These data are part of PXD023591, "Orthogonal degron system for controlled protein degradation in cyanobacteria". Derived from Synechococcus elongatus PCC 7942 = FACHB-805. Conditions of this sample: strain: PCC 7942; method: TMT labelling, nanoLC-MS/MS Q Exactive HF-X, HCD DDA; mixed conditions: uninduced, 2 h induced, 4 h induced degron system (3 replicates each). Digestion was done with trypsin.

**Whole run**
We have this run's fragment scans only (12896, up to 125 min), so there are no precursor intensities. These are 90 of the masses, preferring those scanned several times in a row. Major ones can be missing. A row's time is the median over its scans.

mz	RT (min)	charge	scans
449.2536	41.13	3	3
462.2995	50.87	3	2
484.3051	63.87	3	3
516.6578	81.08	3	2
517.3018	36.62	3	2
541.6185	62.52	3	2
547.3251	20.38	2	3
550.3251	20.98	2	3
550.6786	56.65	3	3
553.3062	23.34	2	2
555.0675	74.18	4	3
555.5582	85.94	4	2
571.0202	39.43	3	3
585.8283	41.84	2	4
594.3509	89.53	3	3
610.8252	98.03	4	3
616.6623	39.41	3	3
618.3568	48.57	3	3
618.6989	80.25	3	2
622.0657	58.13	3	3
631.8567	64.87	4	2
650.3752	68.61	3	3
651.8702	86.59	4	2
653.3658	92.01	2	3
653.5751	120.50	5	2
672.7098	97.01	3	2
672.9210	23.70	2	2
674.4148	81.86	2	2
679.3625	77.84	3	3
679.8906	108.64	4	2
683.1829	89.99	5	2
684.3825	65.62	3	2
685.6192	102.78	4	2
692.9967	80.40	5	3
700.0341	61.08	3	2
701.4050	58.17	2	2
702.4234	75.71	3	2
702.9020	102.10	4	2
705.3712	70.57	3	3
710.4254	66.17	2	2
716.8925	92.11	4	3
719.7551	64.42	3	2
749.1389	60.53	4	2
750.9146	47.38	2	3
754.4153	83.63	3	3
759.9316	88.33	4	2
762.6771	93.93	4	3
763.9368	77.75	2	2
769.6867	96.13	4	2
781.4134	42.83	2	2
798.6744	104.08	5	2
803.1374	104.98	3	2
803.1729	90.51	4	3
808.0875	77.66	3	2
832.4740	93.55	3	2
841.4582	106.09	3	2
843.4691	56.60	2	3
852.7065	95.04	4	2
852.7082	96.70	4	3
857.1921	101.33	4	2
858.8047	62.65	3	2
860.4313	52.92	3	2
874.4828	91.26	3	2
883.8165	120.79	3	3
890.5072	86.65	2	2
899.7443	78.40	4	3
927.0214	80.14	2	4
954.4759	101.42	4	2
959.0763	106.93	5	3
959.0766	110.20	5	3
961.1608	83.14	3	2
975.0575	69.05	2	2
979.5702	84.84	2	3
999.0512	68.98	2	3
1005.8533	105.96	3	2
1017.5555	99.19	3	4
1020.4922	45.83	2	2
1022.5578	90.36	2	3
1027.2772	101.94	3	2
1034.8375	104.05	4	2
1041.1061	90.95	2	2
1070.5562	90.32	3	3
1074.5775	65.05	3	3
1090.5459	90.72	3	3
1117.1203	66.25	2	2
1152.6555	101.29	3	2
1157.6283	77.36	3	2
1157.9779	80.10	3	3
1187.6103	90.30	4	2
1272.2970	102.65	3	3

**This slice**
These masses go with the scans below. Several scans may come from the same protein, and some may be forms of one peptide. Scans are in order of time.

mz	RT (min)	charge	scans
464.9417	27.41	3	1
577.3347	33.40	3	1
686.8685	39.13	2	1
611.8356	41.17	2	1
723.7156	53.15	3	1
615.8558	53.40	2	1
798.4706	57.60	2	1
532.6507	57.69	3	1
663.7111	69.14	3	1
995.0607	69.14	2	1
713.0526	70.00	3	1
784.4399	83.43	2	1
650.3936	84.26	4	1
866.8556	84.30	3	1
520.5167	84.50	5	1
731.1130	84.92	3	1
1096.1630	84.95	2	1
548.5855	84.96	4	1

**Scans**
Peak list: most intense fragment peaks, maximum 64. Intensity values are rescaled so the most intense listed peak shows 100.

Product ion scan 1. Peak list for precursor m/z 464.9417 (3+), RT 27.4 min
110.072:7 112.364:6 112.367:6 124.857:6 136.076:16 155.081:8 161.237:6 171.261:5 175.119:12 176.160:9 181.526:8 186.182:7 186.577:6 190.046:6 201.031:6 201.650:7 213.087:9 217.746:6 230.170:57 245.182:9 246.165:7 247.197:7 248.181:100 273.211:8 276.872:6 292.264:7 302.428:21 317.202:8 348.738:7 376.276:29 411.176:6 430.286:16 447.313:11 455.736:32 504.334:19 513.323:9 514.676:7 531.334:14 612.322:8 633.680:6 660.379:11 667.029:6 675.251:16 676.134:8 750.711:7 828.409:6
ID: [TMT6plex]-SITEQTGAK[TMT6plex], probability 99%
Protein: Polyribonucleotide nucleotidyltransferase (pnp, Q31KE9)
Explained peaks: intact tag (230.170), b1 (317.202), y1 (376.276), b2 (430.286), y2 (447.313), y3 (504.334), b3-H2O (513.323), b3 (531.334), b4 (660.379)

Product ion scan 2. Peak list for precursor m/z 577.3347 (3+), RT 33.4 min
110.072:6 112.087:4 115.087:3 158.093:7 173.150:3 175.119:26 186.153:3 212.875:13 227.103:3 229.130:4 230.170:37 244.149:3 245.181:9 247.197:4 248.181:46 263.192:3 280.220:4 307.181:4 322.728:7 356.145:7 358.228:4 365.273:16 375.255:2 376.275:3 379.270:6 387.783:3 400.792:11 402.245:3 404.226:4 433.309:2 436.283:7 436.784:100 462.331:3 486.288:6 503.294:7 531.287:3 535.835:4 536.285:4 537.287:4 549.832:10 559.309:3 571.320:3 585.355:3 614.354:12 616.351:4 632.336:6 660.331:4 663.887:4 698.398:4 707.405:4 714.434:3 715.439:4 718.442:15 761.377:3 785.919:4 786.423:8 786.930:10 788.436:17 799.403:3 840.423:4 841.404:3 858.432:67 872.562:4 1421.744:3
ID: [TMT6plex]-K[TMT6plex]GIDPEEVSAAR, probability 99%
Protein: Polyribonucleotide nucleotidyltransferase (pnp, Q31KE9)
Explained peaks: R-NH3 immonium (112.087), y1-NH3 (158.093), y1 (175.119), int PE (227.103), y2-NH3 (229.130), intact tag (230.170), b2++ (322.728), int PEE (356.145), b3++ (379.270), y4 (404.226), b4++ (436.784), y5 (503.294), b6++ (549.832), b7++ (614.354), y6 (632.336), b8++ (663.887), b9-H2O++ (698.398), b9++ (707.405), y7 (761.377), y8-H2O (840.423), y8-NH3 (841.404), y8 (858.432), b4 (872.562)

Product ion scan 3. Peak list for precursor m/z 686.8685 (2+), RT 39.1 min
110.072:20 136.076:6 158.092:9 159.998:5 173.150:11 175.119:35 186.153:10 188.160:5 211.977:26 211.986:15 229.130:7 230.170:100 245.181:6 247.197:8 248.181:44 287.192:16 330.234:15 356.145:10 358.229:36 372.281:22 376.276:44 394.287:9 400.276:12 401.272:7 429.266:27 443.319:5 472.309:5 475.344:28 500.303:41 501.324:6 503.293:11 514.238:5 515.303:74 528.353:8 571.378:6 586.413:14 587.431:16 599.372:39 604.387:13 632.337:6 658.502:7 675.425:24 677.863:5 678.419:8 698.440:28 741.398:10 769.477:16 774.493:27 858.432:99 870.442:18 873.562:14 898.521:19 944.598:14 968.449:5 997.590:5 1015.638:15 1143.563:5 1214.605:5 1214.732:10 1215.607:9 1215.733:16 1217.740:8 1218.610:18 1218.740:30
Relative to scan 2, the neutral mass is about 357.26 Da lighter. Recurring here: that scan's y1, y5, y6 and y8. Moved by the same mass: that scan's b4 to 515.303 (b3 here).
ID: [TMT6plex]-GIDPEEVSAAR, probability 99%
Protein: Polyribonucleotide nucleotidyltransferase (pnp, Q31KE9)
Explained peaks: y1-NH3 (158.092), y1 (175.119), y2-NH3 (229.130), intact tag (230.170), b1 (287.192), int PEE (356.145), a2 (372.281), b2 (400.276), y5 (503.293), b3 (515.303), y6 (632.337), precursor-H2O++ (677.863), b5 (741.398), y8 (858.432), b6 (870.442)

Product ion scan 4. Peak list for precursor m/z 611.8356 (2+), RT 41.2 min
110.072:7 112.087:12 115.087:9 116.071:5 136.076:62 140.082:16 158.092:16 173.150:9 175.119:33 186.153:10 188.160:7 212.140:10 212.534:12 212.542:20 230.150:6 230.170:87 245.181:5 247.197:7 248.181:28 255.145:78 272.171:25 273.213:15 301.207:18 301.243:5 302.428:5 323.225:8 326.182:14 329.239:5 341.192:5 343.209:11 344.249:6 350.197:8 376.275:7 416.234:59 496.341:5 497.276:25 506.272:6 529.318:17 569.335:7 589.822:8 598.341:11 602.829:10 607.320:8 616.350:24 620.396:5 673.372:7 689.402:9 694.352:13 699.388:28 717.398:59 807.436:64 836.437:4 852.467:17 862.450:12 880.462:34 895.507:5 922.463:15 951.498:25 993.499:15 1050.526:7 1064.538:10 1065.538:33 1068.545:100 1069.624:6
ID: [TMT6plex]-ADLSTYAPR, probability 99%
Protein: Polyribonucleotide nucleotidyltransferase (pnp, Q31KE9)
Explained peaks: R-NH3 immonium (112.087), Y immonium (136.076), y1-NH3 (158.092), y1 (175.119), intact tag (230.170), y2-NH3 (255.145), y2 (272.171), a1 (273.213), b1 (301.207), y3-NH3 (326.182), y3 (343.209), b2 (416.234), y4 (506.272), b3 (529.318), b4-H2O (598.341), precursor-H2O++ (602.829), y5 (607.320), b4 (616.350), a5 (689.402), y6 (694.352), b5-H2O (699.388), b5 (717.398), y7 (807.436), a6 (852.467), b6-H2O (862.450), b6 (880.462), y8 (922.463), b7 (951.498)

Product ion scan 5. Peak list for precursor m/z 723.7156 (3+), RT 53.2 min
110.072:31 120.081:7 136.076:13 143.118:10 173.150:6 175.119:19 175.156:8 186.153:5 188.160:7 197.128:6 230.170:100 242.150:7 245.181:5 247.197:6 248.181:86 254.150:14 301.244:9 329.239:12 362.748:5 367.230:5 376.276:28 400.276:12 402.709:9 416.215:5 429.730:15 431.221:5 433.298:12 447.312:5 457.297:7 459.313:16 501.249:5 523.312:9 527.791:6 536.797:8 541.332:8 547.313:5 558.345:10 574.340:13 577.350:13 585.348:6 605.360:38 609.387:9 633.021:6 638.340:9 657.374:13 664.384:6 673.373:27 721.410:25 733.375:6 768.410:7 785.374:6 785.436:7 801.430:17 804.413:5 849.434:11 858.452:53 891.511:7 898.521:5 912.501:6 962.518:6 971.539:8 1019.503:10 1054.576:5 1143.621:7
ID: [TMT6plex]-VAGTDQGITALQM[Oxidation]DM[Oxidation]K[TMT6plex], probability 99%
Protein: Polyribonucleotide nucleotidyltransferase (pnp, Q31KE9)
Explained peaks: intact tag (230.170), a1 (301.244), b1 (329.239), y1 (376.276), b2 (400.276), b3 (457.297), y2-CH4SO (459.313), y2 (523.312), b4 (558.345), y3-CH4SO (574.340), y3 (638.340), b5 (673.373), y4 (785.374), b6 (801.430), y5-CH4SO (849.434), b7 (858.452), y6-CH4SO (962.518), b8 (971.539), b9-H2O (1054.576), b10 (1143.621)

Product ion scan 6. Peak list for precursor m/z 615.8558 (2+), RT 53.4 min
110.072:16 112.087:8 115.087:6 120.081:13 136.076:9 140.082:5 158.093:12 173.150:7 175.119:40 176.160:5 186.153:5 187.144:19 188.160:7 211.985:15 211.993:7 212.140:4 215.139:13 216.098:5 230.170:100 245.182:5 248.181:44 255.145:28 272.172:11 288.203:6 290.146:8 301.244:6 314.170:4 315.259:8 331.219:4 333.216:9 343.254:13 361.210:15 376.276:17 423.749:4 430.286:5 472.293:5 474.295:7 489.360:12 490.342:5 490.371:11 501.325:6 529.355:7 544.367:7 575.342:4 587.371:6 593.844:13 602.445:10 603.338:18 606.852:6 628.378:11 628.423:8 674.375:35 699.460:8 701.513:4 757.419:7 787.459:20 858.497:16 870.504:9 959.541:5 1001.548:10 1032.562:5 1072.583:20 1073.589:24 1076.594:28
ID: [TMT6plex]-MLEAIATPR, probability 99%
Protein: Polyribonucleotide nucleotidyltransferase (pnp, Q31KE9)
Explained peaks: R-NH3 immonium (112.087), y1-NH3 (158.093), y1 (175.119), intact tag (230.170), y2-NH3 (255.145), y2 (272.172), int LEA (314.170), a1 (333.216), b1 (361.210), b2 (474.295), a3 (575.342), b3 (603.338), precursor-H2O++ (606.852), y6 (628.378), b4 (674.375), y7 (757.419), b5 (787.459), b6 (858.497), y8 (870.504), b7 (959.541)

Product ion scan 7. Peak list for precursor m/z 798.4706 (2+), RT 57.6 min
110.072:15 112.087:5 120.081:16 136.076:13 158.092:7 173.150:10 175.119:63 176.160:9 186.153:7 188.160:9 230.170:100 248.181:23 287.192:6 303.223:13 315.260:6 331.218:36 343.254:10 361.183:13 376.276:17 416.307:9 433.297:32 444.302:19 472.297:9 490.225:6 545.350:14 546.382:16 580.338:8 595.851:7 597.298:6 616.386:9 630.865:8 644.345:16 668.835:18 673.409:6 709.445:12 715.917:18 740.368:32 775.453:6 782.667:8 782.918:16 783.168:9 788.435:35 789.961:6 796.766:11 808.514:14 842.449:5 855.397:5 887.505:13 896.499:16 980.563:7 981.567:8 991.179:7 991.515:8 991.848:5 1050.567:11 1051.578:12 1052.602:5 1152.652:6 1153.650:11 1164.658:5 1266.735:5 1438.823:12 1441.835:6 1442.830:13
ID: [TMT6plex]-TITAGDVYIGK[TMT6plex], probability 99%
Protein: Polyribonucleotide nucleotidyltransferase (pnp, Q31KE9)
Explained peaks: Y immonium (136.076), intact tag (230.170), a1 (303.223), b1 (331.218), y1 (376.276), a2 (416.307), y2 (433.297), b2 (444.302), b3 (545.350), y3 (546.382), b4 (616.386), b5 (673.409), y4 (709.445), b6 (788.435), precursor-NH3++ (789.961), y5 (808.514), b7 (887.505), y7 (980.563), y7 isotope (981.567), b8 (1050.567), b8 isotope (1051.578), y9 (1152.652)
Probable co-eluting peptide: [TMT6plex]-LEGDK[TMT6plex]ASTLGFVDLM[Oxidation]REDHIEADR/4 at m/z 798.66, with y1 (175.119), y3 (361.183), b2 (472.297), y4 (490.225), b4 (644.345), y6 (740.368), y7 (855.397)

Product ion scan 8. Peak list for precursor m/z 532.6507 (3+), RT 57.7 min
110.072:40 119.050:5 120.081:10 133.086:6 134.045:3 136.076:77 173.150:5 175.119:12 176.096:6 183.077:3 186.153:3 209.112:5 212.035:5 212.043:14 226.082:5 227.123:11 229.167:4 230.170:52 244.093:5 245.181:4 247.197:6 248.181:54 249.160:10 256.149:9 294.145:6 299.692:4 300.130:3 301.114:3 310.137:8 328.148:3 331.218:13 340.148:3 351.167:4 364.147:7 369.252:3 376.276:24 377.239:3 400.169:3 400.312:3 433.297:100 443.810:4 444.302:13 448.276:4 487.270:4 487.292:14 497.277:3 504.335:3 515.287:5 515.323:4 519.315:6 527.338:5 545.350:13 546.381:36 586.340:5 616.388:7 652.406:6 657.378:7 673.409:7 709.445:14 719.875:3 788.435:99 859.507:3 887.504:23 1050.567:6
Same neutral mass as scan 7, in a different charge state and at about the same time. The peaks in common include scan 7's b5, b6, b7, b8, y1, y2, y3 and y4.
ID: [TMT6plex]-TITAGDVYIGK[TMT6plex], probability 99%
Protein: Polyribonucleotide nucleotidyltransferase (pnp, Q31KE9)
Explained peaks: Y immonium (136.076), intact tag (230.170), int AGD (244.093), b1 (331.218), y1 (376.276), y2 (433.297), b2 (444.302), b3-H2O (527.338), b3 (545.350), y3 (546.381), b4 (616.388), b5 (673.409), y4 (709.445), b6 (788.435), a7 (859.507), b7 (887.504), b8 (1050.567)

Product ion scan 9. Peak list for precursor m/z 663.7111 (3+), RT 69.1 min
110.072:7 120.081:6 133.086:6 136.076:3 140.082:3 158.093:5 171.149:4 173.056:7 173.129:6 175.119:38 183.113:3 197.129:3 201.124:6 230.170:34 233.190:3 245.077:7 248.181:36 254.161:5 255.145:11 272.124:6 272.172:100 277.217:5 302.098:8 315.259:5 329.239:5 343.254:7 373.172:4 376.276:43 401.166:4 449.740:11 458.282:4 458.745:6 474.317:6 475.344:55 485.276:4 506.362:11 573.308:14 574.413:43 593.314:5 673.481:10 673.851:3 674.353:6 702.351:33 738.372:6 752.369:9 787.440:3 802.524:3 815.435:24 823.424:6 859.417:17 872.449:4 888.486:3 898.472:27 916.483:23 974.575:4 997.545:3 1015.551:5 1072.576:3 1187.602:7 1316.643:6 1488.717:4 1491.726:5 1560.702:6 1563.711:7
ID: [TMT6plex]-VEDELTVGDEVVVK[TMT6plex], probability 99%
Protein: Polyribonucleotide nucleotidyltransferase (pnp, Q31KE9)
Explained peaks: int GD (173.056), int TV-CO (173.129), int TV-H2O (183.113), int TV (201.124), intact tag (230.170), int ED (245.077), int VGD (272.124), int GDE (302.098), b1 (329.239), int TVGD (373.172), y1 (376.276), int VGDE (401.166), b2 (458.282), y2 (475.344), b3 (573.308), y3 (574.413), y4 (673.481), a4 (674.353), b4 (702.351), a5 (787.440), y5 (802.524), b5 (815.435), a6 (888.486), b6-H2O (898.472), b6 (916.483), y7 (974.575), b7-H2O (997.545), b7 (1015.551), b8 (1072.576), b9 (1187.602), b10 (1316.643)

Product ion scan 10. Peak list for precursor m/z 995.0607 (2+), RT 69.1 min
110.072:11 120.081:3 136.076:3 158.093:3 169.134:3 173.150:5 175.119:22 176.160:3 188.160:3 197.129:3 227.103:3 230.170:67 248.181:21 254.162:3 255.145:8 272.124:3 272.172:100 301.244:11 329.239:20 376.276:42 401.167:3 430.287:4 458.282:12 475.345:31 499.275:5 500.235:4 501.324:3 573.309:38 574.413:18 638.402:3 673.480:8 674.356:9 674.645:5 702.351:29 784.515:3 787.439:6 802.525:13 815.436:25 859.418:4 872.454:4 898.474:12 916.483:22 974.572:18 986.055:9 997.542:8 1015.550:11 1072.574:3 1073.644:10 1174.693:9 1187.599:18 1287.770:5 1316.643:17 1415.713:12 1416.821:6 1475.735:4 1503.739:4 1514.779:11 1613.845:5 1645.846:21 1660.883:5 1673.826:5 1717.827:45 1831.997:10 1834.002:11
The same neutral mass as scan 9, at another charge and at about the same time. The peaks in common include that scan's b9, b10, y1, y2, y3, y4, y5 and y7.
ID: [TMT6plex]-VEDELTVGDEVVVK[TMT6plex], probability 99%
Protein: Polyribonucleotide nucleotidyltransferase (pnp, Q31KE9)
Explained peaks: intact tag (230.170), int VGD (272.124), a1 (301.244), b1 (329.239), y1 (376.276), int VGDE (401.167), a2 (430.287), b2 (458.282), y2 (475.345), b3 (573.309), y3 (574.413), y4 (673.480), a4 (674.356), b4 (702.351), y5-H2O (784.515), a5 (787.439), y5 (802.525), b5 (815.436), b6-H2O (898.474), b6 (916.483), y7 (974.572), precursor-H2O++ (986.055), b7-H2O (997.542), b7 (1015.550), b8 (1072.574), y8 (1073.644), y9 (1174.693), b9 (1187.599), y10 (1287.770), b10 (1316.643), b11 (1415.713), y11 (1416.821), b12 (1514.779), b13 (1613.845), y13 (1660.883)

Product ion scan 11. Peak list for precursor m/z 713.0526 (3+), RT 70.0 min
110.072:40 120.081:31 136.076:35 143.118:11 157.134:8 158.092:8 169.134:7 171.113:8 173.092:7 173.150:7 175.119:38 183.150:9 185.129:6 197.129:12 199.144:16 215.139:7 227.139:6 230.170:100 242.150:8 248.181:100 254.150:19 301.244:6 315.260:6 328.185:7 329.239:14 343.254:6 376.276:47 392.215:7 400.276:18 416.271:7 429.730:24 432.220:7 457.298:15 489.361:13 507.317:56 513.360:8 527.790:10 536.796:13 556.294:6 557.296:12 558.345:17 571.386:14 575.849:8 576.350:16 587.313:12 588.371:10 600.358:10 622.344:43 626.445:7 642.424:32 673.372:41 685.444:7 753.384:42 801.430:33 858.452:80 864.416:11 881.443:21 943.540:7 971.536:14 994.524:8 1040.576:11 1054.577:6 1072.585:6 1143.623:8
Compared with scan 5, the neutral mass is about 31.99 Da lighter. The peaks in common include that scan's b3, b4, b5, b6, b7, b8, b10 and y1. Moved by the same mass: scan 5's y4 to 753.384.
ID: [TMT6plex]-VAGTDQGITALQMDMK[TMT6plex], probability 99%
Protein: Polyribonucleotide nucleotidyltransferase (pnp, Q31KE9)
Explained peaks: int GI-CO (143.118), int AL-CO (157.134), int GI (171.113), int TA (173.092), int AL (185.129), int IT-H2O (197.129), int IT (215.139), intact tag (230.170), int LQ (242.150), a1 (301.244), b1 (329.239), y1 (376.276), b2 (400.276), y5-H2O++ (432.220), b3 (457.298), y2 (507.317), b4 (558.345), y3 (622.344), b5 (673.372), y4 (753.384), b6 (801.430), b7 (858.452), y5-NH3 (864.416), y5 (881.443), a8 (943.540), b8 (971.536), y6 (994.524), b9-H2O (1054.577), b9 (1072.585), b10 (1143.623)

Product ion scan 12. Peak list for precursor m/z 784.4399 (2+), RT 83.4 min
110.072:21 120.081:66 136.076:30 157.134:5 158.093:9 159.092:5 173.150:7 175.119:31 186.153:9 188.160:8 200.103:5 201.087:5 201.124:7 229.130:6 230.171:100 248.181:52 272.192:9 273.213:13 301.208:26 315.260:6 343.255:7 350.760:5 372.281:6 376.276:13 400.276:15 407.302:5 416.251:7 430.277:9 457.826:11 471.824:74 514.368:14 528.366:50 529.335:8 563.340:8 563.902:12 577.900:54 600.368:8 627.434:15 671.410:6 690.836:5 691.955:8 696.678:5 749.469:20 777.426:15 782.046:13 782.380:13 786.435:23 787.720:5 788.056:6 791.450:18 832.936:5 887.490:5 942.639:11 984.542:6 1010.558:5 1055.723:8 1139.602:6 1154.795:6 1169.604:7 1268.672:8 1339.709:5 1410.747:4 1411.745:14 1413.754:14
ID: [TMT6plex]-AVYLDFAEAIAR, probability 99%
Protein: succinate dehydrogenase (Synpcc7942_0641, Q31QJ6)
Explained peaks: F immonium (120.081), Y immonium (136.076), y1-NH3 (158.093), y1 (175.119), y2-NH3 (229.130), intact tag (230.171), a1 (273.213), b1 (301.208), a2 (372.281), b2 (400.276), y4 (430.277), b3 (563.340), y7 (777.426), b5 (791.450)

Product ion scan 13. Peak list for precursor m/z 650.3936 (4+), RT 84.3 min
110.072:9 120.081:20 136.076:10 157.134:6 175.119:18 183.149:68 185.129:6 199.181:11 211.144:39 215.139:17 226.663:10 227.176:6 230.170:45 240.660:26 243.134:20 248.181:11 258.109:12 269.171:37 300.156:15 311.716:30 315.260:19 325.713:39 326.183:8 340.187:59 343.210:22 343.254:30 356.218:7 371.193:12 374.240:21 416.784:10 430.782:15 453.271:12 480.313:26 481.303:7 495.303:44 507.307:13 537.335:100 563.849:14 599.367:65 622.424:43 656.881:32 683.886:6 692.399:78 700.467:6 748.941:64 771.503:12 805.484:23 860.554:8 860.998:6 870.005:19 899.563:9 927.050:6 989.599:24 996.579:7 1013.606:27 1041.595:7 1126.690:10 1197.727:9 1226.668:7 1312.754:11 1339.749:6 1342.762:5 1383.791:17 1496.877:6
ID: [TMT6plex]-IHGLPLEIIADAINQAK[TMT6plex]PAR, probability 99%
Protein: Polyribonucleotide nucleotidyltransferase (pnp, Q31KE9)
Explained peaks: H immonium (110.072), int IA-CO (157.134), y1 (175.119), int LP-CO (183.149), int IA (185.129), int II-CO (199.181), int LP (211.144), int LE-CO (215.139), int II (227.176), intact tag (230.170), b2++ (240.660), int LE (243.134), int ADA (258.109), b3++ (269.171), int IAD (300.156), a1 (315.260), b4++ (325.713), y3-NH3 (326.183), int PLE (340.187), y3 (343.210), b1 (343.254), int LEI (356.218), int IADA (371.193), b5++ (374.240), b6++ (430.782), int LPLE (453.271), b2 (480.313), b7++ (495.303), y7++ (507.307), b3 (537.335), y8++ (563.849), y9++ (599.367), y10++ (656.881), y11-NH3++ (683.886), y11++ (692.399), y4 (700.467), y12++ (748.941), y5 (771.503), y13++ (805.484), b6 (860.554), y14-H2O++ (860.998), y14++ (870.005), y6 (899.563), b7 (989.599), y7-NH3 (996.579), y7 (1013.606), y8 (1126.690), y9 (1197.727), y10 (1312.754), y11 (1383.791), y12 (1496.877)

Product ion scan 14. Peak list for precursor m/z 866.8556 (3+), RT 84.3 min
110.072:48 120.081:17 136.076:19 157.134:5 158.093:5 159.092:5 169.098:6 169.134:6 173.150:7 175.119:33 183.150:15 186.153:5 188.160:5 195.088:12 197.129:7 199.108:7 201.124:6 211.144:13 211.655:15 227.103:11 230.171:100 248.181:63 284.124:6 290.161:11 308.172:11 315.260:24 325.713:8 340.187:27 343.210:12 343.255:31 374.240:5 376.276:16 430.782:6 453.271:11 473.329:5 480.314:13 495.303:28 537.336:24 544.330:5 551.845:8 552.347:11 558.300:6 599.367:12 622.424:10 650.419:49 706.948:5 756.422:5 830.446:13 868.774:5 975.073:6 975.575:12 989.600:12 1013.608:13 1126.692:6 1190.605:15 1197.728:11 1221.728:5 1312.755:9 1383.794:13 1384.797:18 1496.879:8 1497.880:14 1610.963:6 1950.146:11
The same neutral mass as scan 13, at another charge and at about the same time. The peaks in common include scan 13's y3, y7, y8, y9, y9++, y10, y11 and y12.
ID: [TMT6plex]-IHGLPLEIIADAINQAK[TMT6plex]PAR, probability 99%
Protein: Polyribonucleotide nucleotidyltransferase (pnp, Q31KE9)
Explained peaks: H immonium (110.072), y1-NH3 (158.093), int PA (169.098), y1 (175.119), int LP-CO (183.150), int HG (195.088), int LP (211.144), intact tag (230.171), int HGL (308.172), a1 (315.260), b4++ (325.713), int PLE (340.187), y3 (343.210), b1 (343.255), b5++ (374.240), b6++ (430.782), int LPLE (453.271), b2 (480.314), b7++ (495.303), b3 (537.336), b8++ (551.845), y9++ (599.367), a4 (622.424), b4 (650.419), y16++ (975.073), y16++ isotope (975.575), b7 (989.600), y7 (1013.608), y8 (1126.692), y9 (1197.728), y10 (1312.755), y11 (1383.794), y11 isotope (1384.797), y12 (1496.879), y12 isotope (1497.880)

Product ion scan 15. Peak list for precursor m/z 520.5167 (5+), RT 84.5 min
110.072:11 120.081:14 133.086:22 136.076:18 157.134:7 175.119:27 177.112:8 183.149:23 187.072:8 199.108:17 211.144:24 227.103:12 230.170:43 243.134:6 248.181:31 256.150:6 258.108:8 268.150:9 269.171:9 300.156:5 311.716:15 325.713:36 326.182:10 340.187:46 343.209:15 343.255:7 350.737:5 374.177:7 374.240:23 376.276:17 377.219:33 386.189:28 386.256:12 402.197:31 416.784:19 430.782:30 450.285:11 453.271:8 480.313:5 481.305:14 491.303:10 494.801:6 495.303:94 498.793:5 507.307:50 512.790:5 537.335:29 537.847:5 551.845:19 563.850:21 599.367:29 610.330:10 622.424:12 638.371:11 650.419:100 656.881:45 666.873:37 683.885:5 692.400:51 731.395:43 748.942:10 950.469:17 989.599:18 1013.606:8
Same neutral mass as scan 13, in a different charge state and at about the same time. Recurring here: scan 13's y3, y7, y7++, y8++, y9++, y10++, y11++ and y12++.
ID: [TMT6plex]-IHGLPLEIIADAINQAK[TMT6plex]PAR, probability 99%
Protein: Polyribonucleotide nucleotidyltransferase (pnp, Q31KE9)
Explained peaks: H immonium (110.072), y1 (175.119), int LP-CO (183.149), int AD (187.072), int LP (211.144), intact tag (230.170), int LE (243.134), int ADA (258.108), b3++ (269.171), int IAD (300.156), b4++ (325.713), y3-NH3 (326.182), int PLE (340.187), y3 (343.209), b1 (343.255), y4++ (350.737), b5++ (374.240), y5++ (386.256), b6++ (430.782), y6++ (450.285), int LPLE (453.271), b2 (480.313), b7++ (495.303), y7-NH3++ (498.793), y7++ (507.307), b3 (537.335), b8++ (551.845), y8++ (563.850), y9++ (599.367), a4 (622.424), b4 (650.419), y10++ (656.881), y11-NH3++ (683.885), y11++ (692.400), y12++ (748.942), b7 (989.599), y7 (1013.606)

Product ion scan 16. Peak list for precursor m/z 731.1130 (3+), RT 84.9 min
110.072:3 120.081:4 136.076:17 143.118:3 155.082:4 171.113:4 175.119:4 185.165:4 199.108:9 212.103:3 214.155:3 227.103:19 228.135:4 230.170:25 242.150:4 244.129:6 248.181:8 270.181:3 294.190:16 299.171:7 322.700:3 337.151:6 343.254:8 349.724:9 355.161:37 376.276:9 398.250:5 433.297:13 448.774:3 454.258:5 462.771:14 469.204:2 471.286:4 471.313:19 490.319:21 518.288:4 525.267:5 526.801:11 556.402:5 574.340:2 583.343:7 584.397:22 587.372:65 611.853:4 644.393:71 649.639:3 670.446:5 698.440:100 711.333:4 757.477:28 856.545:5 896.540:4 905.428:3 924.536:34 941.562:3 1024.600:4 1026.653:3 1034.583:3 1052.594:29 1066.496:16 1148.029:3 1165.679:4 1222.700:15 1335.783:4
ID: [TMT6plex]-IQINPEQIGLVIGPGGK[TMT6plex], probability 99%
Protein: Polyribonucleotide nucleotidyltransferase (pnp, Q31KE9)
Explained peaks: int IG-CO (143.118), int GP (155.082), int IG (171.113), int PE-CO (199.108), int NP (212.103), int QI-CO (214.155), int PE (227.103), int IN (228.135), intact tag (230.170), int QI (242.150), int GLV (270.181), y4++ (294.190), int QIG (299.171), y5++ (322.700), int PEQ-H2O (337.151), b1 (343.254), int PEQ (355.161), y1 (376.276), y2 (433.297), int NPEQ (469.204), b2 (471.313), y3 (490.319), int PEQIG (525.267), a3 (556.402), y15+++ (574.340), b3 (584.397), y4 (587.372), y5 (644.393), a4 (670.446), b4 (698.440), y6 (757.477), y7 (856.545), a6 (896.540), b6 (924.536), a7 (1024.600), y9 (1026.653), b7-H2O (1034.583), b7 (1052.594), b8 (1165.679), b9 (1222.700), b10 (1335.783)

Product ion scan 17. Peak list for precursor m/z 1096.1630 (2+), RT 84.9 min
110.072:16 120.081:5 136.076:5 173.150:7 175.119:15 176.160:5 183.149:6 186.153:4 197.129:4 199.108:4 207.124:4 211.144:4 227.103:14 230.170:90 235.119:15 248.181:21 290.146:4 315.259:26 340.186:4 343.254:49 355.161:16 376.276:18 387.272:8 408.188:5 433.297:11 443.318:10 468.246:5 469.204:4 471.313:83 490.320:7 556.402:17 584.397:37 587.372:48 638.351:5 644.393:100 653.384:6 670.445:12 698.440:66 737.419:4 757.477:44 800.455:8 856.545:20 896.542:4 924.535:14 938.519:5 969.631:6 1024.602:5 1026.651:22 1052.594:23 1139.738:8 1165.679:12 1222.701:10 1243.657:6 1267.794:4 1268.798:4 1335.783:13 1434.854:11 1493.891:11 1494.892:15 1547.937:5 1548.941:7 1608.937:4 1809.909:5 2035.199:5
Same neutral mass as scan 16, in a different charge state and at about the same time. Recurring here: scan 16's y1, y2, y3, y4, y5, y6, y7 and y9.
ID: [TMT6plex]-IQINPEQIGLVIGPGGK[TMT6plex], probability 99%
Protein: Polyribonucleotide nucleotidyltransferase (pnp, Q31KE9)
Explained peaks: int PE-CO (199.108), int PE (227.103), intact tag (230.170), a1 (315.259), b1 (343.254), int PEQ (355.161), y1 (376.276), y2 (433.297), a2 (443.318), int PEQI (468.246), int NPEQ (469.204), b2 (471.313), y3 (490.320), a3 (556.402), b3 (584.397), y4 (587.372), int PEQIGL (638.351), y5 (644.393), a4 (670.445), b4 (698.440), y6 (757.477), y7 (856.545), a6 (896.542), b6 (924.535), y8 (969.631), a7 (1024.602), y9 (1026.651), b7 (1052.594), y10 (1139.738), b8 (1165.679), b9 (1222.701), y11 (1267.794), y11 isotope (1268.798), b10 (1335.783), b11 (1434.854), y13 (1493.891), y13 isotope (1494.892), b12 (1547.937), b12 isotope (1548.941)

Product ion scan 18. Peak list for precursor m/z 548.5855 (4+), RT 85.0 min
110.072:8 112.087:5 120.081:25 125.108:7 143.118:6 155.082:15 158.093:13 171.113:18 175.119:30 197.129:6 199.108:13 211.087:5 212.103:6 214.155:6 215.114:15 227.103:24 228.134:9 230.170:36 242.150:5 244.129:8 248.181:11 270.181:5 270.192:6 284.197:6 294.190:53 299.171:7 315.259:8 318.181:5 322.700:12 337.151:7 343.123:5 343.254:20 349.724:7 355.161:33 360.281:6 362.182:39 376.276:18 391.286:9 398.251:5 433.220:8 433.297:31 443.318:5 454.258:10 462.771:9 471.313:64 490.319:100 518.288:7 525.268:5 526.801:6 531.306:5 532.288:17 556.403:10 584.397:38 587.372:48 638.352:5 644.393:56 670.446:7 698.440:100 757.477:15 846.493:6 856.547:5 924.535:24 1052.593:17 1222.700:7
Same neutral mass as scan 17, in a different charge state and at about the same time. Shared peaks include scan 17's b9, y1, y2, y3, y4, y5, y6 and y7.
ID: [TMT6plex]-IQINPEQIGLVIGPGGK[TMT6plex], probability 99%
Protein: Polyribonucleotide nucleotidyltransferase (pnp, Q31KE9)
Explained peaks: int IG-CO (143.118), int GP (155.082), int IG (171.113), int PE-CO (199.108), int NP (212.103), int QI-CO (214.155), int PE (227.103), int IN (228.134), intact tag (230.170), int QI (242.150), int GLV (270.181), int IGL (284.197), y4++ (294.190), int QIG (299.171), a1 (315.259), y5++ (322.700), int PEQ-H2O (337.151), b1 (343.254), int PEQ (355.161), y1 (376.276), y2 (433.297), a2 (443.318), b2 (471.313), y3 (490.319), int PEQIG (525.268), a3 (556.403), b3 (584.397), y4 (587.372), int PEQIGL (638.352), y5 (644.393), a4 (670.446), b4 (698.440), y6 (757.477), y7 (856.547), b6 (924.535), b7 (1052.593), b9 (1222.700)

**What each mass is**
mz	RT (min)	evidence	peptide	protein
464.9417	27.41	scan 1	[TMT6plex]-SITEQTGAK[TMT6plex]	pnp
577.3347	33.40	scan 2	[TMT6plex]-K[TMT6plex]GIDPEEVSAAR	pnp
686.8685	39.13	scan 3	[TMT6plex]-GIDPEEVSAAR	pnp
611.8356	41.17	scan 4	[TMT6plex]-ADLSTYAPR	pnp
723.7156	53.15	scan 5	[TMT6plex]-VAGTDQGITALQM[Oxidation]DM[Oxidation]K[TMT6plex]	pnp
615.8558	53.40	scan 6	[TMT6plex]-MLEAIATPR	pnp
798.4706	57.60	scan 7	[TMT6plex]-TITAGDVYIGK[TMT6plex]	pnp
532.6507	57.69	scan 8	[TMT6plex]-TITAGDVYIGK[TMT6plex]	pnp
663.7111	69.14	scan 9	[TMT6plex]-VEDELTVGDEVVVK[TMT6plex]	pnp
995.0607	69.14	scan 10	[TMT6plex]-VEDELTVGDEVVVK[TMT6plex]	pnp
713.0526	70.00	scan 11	[TMT6plex]-VAGTDQGITALQMDMK[TMT6plex]	pnp
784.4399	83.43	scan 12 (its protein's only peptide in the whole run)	[TMT6plex]-AVYLDFAEAIAR	succinate dehydrogenase (Q31QJ6) (rests on one peptide)
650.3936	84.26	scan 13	[TMT6plex]-IHGLPLEIIADAINQAK[TMT6plex]PAR	pnp
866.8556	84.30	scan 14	[TMT6plex]-IHGLPLEIIADAINQAK[TMT6plex]PAR	pnp
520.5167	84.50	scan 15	[TMT6plex]-IHGLPLEIIADAINQAK[TMT6plex]PAR	pnp
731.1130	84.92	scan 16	[TMT6plex]-IQINPEQIGLVIGPGGK[TMT6plex]	pnp
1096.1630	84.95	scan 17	[TMT6plex]-IQINPEQIGLVIGPGGK[TMT6plex]	pnp
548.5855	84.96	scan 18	[TMT6plex]-IQINPEQIGLVIGPGGK[TMT6plex]	pnp

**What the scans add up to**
- Scans 1, 2, 3, 4, 5, 6, 7, 8, 9, 10, 11, 13, 14, 15, 16, 17 and 18: 10 peptides of Polyribonucleotide nucleotidyltransferase (pnp, Q31KE9). These scans cover residues 504-539, 546-563, 567-583, 587-595, 627-637, 671-684 and 699-710 of its 716 residues.